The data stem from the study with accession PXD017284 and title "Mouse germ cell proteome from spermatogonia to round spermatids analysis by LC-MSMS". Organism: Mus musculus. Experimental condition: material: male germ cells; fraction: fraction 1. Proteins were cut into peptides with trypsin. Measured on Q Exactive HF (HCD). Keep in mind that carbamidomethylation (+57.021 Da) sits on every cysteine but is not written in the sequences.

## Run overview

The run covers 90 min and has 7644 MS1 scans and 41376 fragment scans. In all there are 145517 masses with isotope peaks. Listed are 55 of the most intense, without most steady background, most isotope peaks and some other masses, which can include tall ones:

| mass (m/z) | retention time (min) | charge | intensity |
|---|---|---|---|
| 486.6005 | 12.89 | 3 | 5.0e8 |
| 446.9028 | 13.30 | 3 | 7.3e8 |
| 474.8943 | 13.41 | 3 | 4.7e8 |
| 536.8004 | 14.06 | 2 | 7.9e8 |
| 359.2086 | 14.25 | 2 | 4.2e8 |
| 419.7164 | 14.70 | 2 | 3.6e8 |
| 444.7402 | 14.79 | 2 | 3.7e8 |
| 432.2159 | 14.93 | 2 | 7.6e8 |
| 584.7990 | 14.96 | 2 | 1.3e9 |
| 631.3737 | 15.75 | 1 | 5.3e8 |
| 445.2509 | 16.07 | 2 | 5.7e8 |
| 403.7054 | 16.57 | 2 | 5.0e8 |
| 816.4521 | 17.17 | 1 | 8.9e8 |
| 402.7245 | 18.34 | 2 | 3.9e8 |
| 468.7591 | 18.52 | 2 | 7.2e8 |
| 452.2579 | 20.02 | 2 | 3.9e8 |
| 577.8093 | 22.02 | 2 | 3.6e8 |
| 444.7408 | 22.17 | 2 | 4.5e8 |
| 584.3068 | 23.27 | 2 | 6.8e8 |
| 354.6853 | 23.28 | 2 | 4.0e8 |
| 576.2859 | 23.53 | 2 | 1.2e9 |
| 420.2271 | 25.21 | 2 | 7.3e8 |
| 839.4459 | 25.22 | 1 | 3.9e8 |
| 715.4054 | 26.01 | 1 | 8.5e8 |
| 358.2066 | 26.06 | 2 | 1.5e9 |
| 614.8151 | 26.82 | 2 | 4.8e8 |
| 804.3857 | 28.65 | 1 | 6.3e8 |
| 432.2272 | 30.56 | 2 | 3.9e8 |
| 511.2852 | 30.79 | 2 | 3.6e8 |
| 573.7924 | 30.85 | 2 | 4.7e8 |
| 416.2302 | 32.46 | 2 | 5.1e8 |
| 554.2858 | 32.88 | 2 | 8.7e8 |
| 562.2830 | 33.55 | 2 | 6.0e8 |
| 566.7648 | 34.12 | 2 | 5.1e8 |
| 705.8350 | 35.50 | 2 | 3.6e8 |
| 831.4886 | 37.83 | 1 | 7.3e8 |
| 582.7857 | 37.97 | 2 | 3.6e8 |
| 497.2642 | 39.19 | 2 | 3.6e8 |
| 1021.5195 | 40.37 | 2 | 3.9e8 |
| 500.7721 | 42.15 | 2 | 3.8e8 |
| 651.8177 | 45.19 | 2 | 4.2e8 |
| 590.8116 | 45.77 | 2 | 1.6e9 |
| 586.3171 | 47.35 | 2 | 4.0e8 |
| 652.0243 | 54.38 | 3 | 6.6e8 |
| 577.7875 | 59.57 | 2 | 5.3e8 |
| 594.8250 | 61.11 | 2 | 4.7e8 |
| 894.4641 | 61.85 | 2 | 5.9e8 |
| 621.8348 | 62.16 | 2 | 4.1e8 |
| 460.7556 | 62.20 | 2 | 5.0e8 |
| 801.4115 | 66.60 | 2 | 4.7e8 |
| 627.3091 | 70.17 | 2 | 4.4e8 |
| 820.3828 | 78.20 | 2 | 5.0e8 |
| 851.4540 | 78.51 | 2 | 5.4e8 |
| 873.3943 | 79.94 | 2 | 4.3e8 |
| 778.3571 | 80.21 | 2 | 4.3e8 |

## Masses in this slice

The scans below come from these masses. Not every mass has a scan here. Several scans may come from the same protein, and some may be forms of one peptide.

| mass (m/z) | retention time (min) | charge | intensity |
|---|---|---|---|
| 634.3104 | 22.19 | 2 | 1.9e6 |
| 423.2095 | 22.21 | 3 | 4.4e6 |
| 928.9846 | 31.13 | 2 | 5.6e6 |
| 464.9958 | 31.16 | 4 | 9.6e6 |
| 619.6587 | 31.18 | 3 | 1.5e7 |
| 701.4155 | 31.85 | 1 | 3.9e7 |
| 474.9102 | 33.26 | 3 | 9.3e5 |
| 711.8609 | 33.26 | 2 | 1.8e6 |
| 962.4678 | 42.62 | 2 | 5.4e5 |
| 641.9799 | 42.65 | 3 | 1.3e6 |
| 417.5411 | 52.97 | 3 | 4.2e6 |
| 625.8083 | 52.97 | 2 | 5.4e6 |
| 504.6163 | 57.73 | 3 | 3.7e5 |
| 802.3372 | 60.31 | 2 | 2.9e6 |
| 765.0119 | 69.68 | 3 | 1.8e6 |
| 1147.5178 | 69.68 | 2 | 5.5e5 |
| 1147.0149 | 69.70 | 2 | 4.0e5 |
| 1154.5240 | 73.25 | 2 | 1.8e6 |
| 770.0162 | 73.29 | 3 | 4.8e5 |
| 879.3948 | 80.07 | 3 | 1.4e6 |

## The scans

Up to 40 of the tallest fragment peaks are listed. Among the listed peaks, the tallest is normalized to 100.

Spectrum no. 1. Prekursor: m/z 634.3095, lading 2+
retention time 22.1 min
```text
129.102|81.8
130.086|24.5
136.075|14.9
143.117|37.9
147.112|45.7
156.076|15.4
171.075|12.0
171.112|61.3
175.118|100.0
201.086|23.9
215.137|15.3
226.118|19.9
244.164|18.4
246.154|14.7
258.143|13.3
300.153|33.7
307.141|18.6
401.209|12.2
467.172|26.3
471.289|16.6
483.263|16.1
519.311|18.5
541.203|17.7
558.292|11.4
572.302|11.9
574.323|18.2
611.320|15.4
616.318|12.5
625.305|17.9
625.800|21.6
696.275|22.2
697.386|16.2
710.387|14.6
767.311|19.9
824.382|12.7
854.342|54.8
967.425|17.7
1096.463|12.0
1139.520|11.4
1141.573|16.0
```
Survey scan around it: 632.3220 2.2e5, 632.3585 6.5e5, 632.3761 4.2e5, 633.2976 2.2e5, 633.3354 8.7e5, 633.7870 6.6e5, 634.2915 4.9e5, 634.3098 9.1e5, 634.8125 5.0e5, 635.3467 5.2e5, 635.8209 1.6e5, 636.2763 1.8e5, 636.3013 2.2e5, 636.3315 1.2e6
Proposed peptides: {"KDSLSMGVSSEK": "probable"}
Source protein: Autophagy-related protein 2 homolog B (Atg2b, Q80XK6)
What each peak is: [(129.102, "y1-H2O"), (130.086, "y1-NH3"), (147.112, "y1"), (226.118, "b2-H2O"), (258.143, "y2-H2O"), (625.305, "p-H2O²⁺"), (625.800, "p-NH3²⁺"), (824.382, "y8"), (1139.520, "y11")]

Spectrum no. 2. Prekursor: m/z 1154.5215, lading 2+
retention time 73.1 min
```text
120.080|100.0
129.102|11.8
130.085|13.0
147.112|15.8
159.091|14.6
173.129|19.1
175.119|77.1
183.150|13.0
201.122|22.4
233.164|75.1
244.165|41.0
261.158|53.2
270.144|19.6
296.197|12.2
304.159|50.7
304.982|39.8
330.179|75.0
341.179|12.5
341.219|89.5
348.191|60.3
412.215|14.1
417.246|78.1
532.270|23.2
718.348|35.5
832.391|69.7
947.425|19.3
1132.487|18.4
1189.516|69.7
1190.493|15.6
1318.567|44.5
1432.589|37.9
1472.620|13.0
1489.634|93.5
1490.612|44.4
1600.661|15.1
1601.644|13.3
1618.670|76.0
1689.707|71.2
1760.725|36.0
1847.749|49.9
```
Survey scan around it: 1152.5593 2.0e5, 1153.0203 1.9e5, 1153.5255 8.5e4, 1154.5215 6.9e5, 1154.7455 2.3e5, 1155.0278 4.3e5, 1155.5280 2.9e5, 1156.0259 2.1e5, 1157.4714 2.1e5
Proposed peptides: {"FLSLSAAEGNEGGQDNWDLER": "secure"}
Source protein: Lysine-specific demethylase 3A (Kdm3a, Q6PCM1)
What each peak is: [(120.080, "immonium F"), (159.091, "immonium W"), (173.129, "int. LS-CO"), (175.119, "y1"), (201.122, "int. LS"), (233.164, "a2"), (261.158, "b2"), (304.159, "y2"), (330.179, "b3-H2O"), (348.191, "b3"), (417.246, "y3"), (532.270, "y4"), (718.348, "y5"), (832.391, "y6"), (947.425, "y7"), (1132.487, "y9"), (1189.516, "y10"), (1318.567, "y11"), (1432.589, "y12"), (1472.620, "y13-NH3"), (1489.634, "y13"), (1600.661, "y14-H2O"), (1601.644, "y14-NH3"), (1618.670, "y14"), (1689.707, "y15"), (1760.725, "y16"), (1847.749, "y17")]

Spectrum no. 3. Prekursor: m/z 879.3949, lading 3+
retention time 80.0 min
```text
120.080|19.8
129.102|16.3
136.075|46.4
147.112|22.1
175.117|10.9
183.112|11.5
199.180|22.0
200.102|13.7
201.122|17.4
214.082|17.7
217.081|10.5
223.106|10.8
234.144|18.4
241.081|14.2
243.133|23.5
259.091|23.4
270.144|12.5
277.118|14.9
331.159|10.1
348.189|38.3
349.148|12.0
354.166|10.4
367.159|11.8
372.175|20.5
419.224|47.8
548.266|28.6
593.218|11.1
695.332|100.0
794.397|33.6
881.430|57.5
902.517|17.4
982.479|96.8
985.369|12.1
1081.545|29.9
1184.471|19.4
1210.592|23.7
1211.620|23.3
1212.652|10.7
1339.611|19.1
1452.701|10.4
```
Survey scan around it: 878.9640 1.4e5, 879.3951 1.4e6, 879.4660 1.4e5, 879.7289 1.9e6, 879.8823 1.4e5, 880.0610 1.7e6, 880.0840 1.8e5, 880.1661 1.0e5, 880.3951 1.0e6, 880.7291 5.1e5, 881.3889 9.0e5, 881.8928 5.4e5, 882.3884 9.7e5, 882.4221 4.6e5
Proposed peptides: {"GSSYSESSEAAQLEEVTSVFEANSK": "secure"}
Source protein: Wings apart-like protein homolog (Wapl, Q65Z40)
What each peak is: [(120.080, "immonium F"), (129.102, "y1-H2O"), (136.075, "immonium Y"), (147.112, "y1"), (183.112, "int. VT-H2O"), (200.102, "int. AQ"), (201.122, "int. VT"), (214.082, "b3-H2O"), (217.081, "int. SE"), (234.144, "y2"), (241.081, "int. EE-H2O"), (243.133, "int. LE"), (259.091, "int. EE"), (277.118, "int. FE"), (331.159, "y3-NH3"), (348.189, "y3"), (354.166, "int. LEE-H2O"), (372.175, "int. LEE"), (419.224, "y4"), (548.266, "y5"), (593.218, "b6-H2O"), (695.332, "y6"), (794.397, "y7"), (881.430, "y8"), (982.479, "y9"), (985.369, "b10"), (1081.545, "y10"), (1184.471, "b12"), (1210.592, "y11"), (1452.701, "y13")]

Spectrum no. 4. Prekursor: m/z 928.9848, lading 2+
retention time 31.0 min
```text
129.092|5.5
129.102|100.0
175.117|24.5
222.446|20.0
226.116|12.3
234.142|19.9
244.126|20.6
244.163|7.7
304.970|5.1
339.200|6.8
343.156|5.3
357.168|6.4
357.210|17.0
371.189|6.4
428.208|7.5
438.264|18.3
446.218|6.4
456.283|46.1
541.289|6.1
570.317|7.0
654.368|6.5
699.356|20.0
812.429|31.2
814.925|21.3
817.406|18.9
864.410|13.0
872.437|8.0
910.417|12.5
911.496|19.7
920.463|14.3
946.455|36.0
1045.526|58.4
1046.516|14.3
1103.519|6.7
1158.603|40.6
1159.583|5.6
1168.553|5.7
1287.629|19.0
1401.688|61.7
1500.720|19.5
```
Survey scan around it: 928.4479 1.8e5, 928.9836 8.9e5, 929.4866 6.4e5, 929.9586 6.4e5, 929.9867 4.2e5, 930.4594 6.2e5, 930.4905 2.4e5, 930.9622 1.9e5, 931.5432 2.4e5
Proposed peptides: {"IDKVNEIVETNRPDSK": "secure"}
Source protein: 26S proteasome non-ATPase regulatory subunit 6 (Psmd6, Q99JI4)
What each peak is: [(129.102, "y1-H2O"), (234.142, "y2"), (244.126, "int. DK"), (339.200, "b3-H2O"), (343.156, "int. VNE"), (357.210, "b3"), (428.208, "y4-H2O"), (438.264, "b4-H2O"), (446.218, "y4"), (456.283, "b4"), (570.317, "b5"), (699.356, "b6"), (812.429, "b14²⁺"), (814.925, "y14²⁺"), (817.406, "y7"), (872.437, "y15²⁺"), (911.496, "b8"), (920.463, "p-NH3²⁺"), (946.455, "y8"), (1045.526, "y9"), (1158.603, "y10"), (1287.629, "y11"), (1401.688, "y12"), (1500.720, "y13")]

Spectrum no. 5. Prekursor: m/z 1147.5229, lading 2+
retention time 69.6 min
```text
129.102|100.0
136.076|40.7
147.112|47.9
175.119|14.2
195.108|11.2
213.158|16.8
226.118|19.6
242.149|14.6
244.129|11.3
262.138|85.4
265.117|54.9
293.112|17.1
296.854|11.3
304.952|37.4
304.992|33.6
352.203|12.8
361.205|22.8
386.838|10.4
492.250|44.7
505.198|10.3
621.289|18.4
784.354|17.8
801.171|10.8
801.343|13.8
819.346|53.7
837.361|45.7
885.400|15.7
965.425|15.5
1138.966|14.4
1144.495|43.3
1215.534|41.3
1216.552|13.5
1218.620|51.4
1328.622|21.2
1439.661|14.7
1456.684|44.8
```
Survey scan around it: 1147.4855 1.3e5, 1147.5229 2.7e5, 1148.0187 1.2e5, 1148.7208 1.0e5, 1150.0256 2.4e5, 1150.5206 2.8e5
Proposed peptides: {"EYSDDKVQLAMQTYEMVDK via the M+1 peak": "probable"}
Source protein: Inhibitor of growth protein 5 (Ing5, Q9D8Y8)
What each peak is: [(129.102, "y1-H2O"), (136.076, "immonium Y"), (147.112, "y1"), (242.149, "int. QL"), (244.129, "y2-H2O"), (262.138, "y2"), (265.117, "a2"), (293.112, "b2"), (361.205, "y3"), (492.250, "y4"), (621.289, "y5"), (784.354, "y6"), (819.346, "b7-H2O"), (837.361, "b7"), (885.400, "y7"), (965.425, "b8"), (1144.495, "y9"), (1215.534, "y10"), (1328.622, "y11"), (1439.661, "y12-NH3"), (1456.684, "y12")]

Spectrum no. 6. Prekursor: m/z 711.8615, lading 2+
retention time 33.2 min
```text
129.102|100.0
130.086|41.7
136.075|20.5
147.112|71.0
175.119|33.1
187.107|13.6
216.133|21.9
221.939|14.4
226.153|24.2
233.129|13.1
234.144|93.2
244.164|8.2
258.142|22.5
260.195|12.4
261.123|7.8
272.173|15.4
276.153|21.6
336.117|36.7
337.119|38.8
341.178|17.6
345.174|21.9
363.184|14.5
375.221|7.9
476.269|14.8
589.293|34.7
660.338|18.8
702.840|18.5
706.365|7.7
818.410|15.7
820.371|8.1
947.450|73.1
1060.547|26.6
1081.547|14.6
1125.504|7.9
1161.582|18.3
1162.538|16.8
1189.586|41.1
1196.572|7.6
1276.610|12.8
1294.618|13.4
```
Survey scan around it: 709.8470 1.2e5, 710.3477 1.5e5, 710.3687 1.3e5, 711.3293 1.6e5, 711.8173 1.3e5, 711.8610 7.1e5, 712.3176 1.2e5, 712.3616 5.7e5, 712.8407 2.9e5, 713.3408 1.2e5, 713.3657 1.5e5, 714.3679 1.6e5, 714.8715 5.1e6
Proposed peptides: {"RIFQDSAELESK": "secure"}
Source protein: Ribonucleoside-diphosphate reductase subunit M2 (Rrm2, P11157)
What each peak is: [(129.102, "y1-H2O"), (130.086, "y1-NH3"), (147.112, "y1"), (216.133, "y2-H2O"), (234.144, "y2"), (345.174, "y3-H2O"), (363.184, "y3"), (476.269, "y4"), (660.338, "b5"), (818.410, "b7"), (947.450, "b8"), (1060.547, "b9"), (1161.582, "a10"), (1189.586, "b10"), (1276.610, "b11")]

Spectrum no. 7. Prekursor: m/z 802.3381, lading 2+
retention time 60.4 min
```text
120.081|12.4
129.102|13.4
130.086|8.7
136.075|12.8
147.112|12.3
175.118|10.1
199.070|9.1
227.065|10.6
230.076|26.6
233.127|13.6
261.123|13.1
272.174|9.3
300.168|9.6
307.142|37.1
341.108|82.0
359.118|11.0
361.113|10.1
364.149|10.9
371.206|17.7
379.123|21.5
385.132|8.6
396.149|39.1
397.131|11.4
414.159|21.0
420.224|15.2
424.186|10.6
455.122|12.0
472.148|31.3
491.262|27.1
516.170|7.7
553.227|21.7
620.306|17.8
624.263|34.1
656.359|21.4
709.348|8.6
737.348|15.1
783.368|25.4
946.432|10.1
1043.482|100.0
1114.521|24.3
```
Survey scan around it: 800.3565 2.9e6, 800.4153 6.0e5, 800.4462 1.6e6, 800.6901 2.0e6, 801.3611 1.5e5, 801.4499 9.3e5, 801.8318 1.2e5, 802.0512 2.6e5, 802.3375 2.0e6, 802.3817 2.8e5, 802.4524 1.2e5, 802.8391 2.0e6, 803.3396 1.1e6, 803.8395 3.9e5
Proposed peptides: {"EN[Deamidated]NMAPYYEALCK": "favoured", "ENN[Deamidated]MAPYYEALCK": "outside chance"}
The doubt is over which residue is modified.
Source protein: 26S proteasome non-ATPase regulatory subunit 6 (Psmd6, Q99JI4)
What each peak is (first sequence): [(129.102, "y1-H2O"), (130.086, "y1-NH3"), (136.075, "immonium Y"), (147.112, "y1"), (227.065, "b2-H2O"), (230.076, "int. N[Deamidated]N"), (233.127, "int. PY-CO"), (261.123, "int. PY"), (307.142, "y2"), (341.108, "b3-H2O"), (359.118, "b3"), (361.113, "int. N[Deamidated]NM"), (364.149, "int. YEA"), (420.224, "y3"), (424.186, "int. PYY"), (472.148, "b4-H2O"), (491.262, "y4"), (553.227, "int. PYYE"), (620.306, "y5"), (624.263, "int. PYYEA"), (737.348, "int. PYYEAL"), (783.368, "y6"), (946.432, "y7"), (1043.482, "y8"), (1114.521, "y9")]

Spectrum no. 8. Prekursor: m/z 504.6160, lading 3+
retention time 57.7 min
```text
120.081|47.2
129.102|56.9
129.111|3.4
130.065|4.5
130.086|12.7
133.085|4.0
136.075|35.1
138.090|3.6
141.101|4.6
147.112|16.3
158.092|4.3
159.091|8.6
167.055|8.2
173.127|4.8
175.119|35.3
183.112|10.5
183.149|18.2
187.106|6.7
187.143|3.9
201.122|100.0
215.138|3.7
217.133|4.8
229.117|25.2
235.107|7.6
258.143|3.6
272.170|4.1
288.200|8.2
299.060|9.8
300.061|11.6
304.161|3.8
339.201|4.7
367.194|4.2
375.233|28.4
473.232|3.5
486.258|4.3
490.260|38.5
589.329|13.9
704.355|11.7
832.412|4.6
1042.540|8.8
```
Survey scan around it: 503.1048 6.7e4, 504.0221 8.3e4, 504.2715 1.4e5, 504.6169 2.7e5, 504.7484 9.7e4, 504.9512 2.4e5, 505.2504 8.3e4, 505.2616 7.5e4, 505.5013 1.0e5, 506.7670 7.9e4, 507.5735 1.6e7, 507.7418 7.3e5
Proposed peptides: {"DLLKPIQDVN[Deamidated]SLR": "secure"}
Source protein: Lysine-specific demethylase 3A (Kdm3a, Q6PCM1)
What each peak is: [(129.111, "immonium R"), (158.092, "y1-NH3"), (175.119, "y1"), (201.122, "a2"), (229.117, "b2"), (288.200, "y2"), (339.201, "int. PIQ"), (375.233, "y3"), (473.232, "y4-NH3"), (490.260, "y4"), (589.329, "y5"), (704.355, "y6"), (832.412, "y7"), (1042.540, "y9")]

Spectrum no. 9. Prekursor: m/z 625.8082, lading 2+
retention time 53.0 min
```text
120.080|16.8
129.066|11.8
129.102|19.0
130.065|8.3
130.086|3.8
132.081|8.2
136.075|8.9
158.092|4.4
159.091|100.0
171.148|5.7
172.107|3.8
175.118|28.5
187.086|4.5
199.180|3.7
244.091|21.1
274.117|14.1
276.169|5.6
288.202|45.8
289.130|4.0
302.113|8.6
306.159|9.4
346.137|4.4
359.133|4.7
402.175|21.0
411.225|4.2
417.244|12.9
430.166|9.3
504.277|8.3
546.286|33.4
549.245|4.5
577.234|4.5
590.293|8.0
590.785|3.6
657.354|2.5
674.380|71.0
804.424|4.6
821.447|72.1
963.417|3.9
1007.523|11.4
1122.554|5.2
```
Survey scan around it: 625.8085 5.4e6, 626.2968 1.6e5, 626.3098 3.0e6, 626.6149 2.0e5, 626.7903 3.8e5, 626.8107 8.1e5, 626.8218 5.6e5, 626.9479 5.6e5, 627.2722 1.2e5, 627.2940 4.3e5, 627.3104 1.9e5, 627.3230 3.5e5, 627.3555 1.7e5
Proposed peptides: {"AGDWFKEELR": "secure"}
Source protein: Wings apart-like protein homolog (Wapl, Q65Z40)
What each peak is: [(120.080, "immonium F"), (129.066, "b2"), (158.092, "y1-NH3"), (159.091, "immonium W"), (175.118, "y1"), (244.091, "b3"), (274.117, "int. DW-CO"), (276.169, "int. FK"), (288.202, "y2"), (302.113, "int. DW"), (359.133, "int. GDW"), (402.175, "a4"), (411.225, "y6²⁺"), (417.244, "y3"), (430.166, "b4"), (546.286, "y4"), (549.245, "a5"), (577.234, "b5"), (590.293, "y9²⁺"), (657.354, "y5-NH3"), (674.380, "y5"), (804.424, "y6-NH3"), (821.447, "y6"), (963.417, "b8"), (1007.523, "y7"), (1122.554, "y8")]

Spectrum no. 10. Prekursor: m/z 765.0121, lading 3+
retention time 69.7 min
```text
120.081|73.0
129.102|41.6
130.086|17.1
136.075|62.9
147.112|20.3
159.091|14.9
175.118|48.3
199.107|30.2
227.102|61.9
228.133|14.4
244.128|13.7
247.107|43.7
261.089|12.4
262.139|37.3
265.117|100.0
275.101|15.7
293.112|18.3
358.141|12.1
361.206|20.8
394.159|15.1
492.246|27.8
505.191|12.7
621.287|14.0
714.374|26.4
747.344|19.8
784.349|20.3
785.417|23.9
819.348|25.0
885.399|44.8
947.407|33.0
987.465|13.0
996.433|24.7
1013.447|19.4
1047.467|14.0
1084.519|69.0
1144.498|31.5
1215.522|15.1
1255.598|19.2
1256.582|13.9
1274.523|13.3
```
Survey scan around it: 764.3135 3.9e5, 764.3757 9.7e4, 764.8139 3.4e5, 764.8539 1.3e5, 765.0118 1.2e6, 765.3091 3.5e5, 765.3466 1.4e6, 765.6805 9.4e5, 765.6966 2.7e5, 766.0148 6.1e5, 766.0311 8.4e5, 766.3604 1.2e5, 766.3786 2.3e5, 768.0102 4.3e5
Proposed peptides: {"EYSDDKVQLAMQTYEMVDK": "secure"}
Source protein: Inhibitor of growth protein 5 (Ing5, Q9D8Y8)
What each peak is: [(129.102, "y1-H2O"), (130.086, "y1-NH3"), (136.075, "immonium Y"), (147.112, "y1"), (228.133, "int. VQ"), (244.128, "y2-H2O"), (261.089, "int. EM"), (262.139, "y2"), (265.117, "a2"), (275.101, "b2-H2O"), (293.112, "b2"), (361.206, "y3"), (394.159, "int. TYE"), (492.246, "y4"), (621.287, "y5"), (784.349, "y6"), (819.348, "b7-H2O"), (885.399, "y7"), (947.407, "b8-H2O"), (996.433, "y8-NH3"), (1013.447, "y8"), (1144.498, "y9"), (1215.522, "y10")]

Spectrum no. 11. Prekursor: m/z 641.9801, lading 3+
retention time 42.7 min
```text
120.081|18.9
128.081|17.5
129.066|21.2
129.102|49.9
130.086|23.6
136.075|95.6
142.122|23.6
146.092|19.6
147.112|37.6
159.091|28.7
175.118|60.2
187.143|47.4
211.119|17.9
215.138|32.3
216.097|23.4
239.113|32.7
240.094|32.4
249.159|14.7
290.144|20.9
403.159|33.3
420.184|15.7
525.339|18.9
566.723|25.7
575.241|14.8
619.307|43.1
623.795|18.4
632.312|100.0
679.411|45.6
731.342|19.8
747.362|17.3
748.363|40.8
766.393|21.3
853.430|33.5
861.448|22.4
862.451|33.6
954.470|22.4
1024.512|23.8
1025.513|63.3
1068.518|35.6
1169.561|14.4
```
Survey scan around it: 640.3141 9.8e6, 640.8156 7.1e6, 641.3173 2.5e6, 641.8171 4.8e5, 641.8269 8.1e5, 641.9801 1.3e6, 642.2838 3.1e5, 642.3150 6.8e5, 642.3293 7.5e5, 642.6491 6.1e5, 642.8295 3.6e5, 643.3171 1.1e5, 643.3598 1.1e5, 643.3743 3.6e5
Proposed peptides: {"HWNHPDSEELPGPPIAK": "probable"}
Source protein: Wings apart-like protein homolog (Wapl, Q65Z40)
What each peak is: [(129.102, "y1-H2O"), (130.086, "y1-NH3"), (147.112, "y1"), (159.091, "immonium W"), (525.339, "y5"), (566.723, "b9²⁺"), (575.241, "b4"), (679.411, "y7")]

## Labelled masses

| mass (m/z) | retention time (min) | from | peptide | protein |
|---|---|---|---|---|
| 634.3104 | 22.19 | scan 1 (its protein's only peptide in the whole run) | KDSLSMGVSSEK | Atg2b (rests on one peptide) |
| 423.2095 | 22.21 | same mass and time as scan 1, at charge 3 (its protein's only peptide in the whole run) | KDSLSMGVSSEK | Atg2b (rests on one peptide) |
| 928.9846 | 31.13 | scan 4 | IDKVNEIVETNRPDSK | Psmd6 |
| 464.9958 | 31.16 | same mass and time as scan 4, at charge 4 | IDKVNEIVETNRPDSK | Psmd6 |
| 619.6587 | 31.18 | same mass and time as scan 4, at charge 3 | IDKVNEIVETNRPDSK | Psmd6 |
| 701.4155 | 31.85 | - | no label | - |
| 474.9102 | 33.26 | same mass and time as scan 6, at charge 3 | RIFQDSAELESK | Rrm2 |
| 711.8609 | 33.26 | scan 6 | RIFQDSAELESK | Rrm2 |
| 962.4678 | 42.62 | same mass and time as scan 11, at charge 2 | HWNHPDSEELPGPPIAK | Wapl |
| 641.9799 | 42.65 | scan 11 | HWNHPDSEELPGPPIAK | Wapl |
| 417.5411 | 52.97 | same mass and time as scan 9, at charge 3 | AGDWFKEELR | Wapl |
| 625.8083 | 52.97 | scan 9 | AGDWFKEELR | Wapl |
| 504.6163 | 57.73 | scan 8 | DLLKPIQDVN[Deamidated]SLR | Kdm3a |
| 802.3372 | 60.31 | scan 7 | EN[Deamidated]NMAPYYEALCK (site uncertain) | Psmd6 |
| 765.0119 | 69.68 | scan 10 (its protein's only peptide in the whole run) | EYSDDKVQLAMQTYEMVDK | Ing5 (rests on one peptide) |
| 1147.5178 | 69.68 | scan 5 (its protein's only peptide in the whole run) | EYSDDKVQLAMQTYEMVDK via the M+1 peak | Ing5 (rests on one peptide) |
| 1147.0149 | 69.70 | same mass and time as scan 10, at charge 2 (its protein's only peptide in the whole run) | EYSDDKVQLAMQTYEMVDK | Ing5 (rests on one peptide) |
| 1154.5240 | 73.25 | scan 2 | FLSLSAAEGNEGGQDNWDLER | Kdm3a |
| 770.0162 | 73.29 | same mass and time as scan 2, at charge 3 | FLSLSAAEGNEGGQDNWDLER | Kdm3a |
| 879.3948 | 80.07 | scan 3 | GSSYSESSEAAQLEEVTSVFEANSK | Wapl |

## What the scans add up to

- Scans 2 and 8: 2 peptides of Lysine-specific demethylase 3A (Kdm3a, Q6PCM1). These scans cover residues 17-37 and 145-157 of its 1323 residues.
- Scans 3, 9 and 11: 3 peptides of Wings apart-like protein homolog (Wapl, Q65Z40). These scans cover residues 94-118, 568-584 and 816-825 of its 1200 residues.
- Scans 4 and 7: 2 peptides of 26S proteasome non-ATPase regulatory subunit 6 (Psmd6, Q99JI4). These scans cover residues 47-59 and 347-362 of its 389 residues.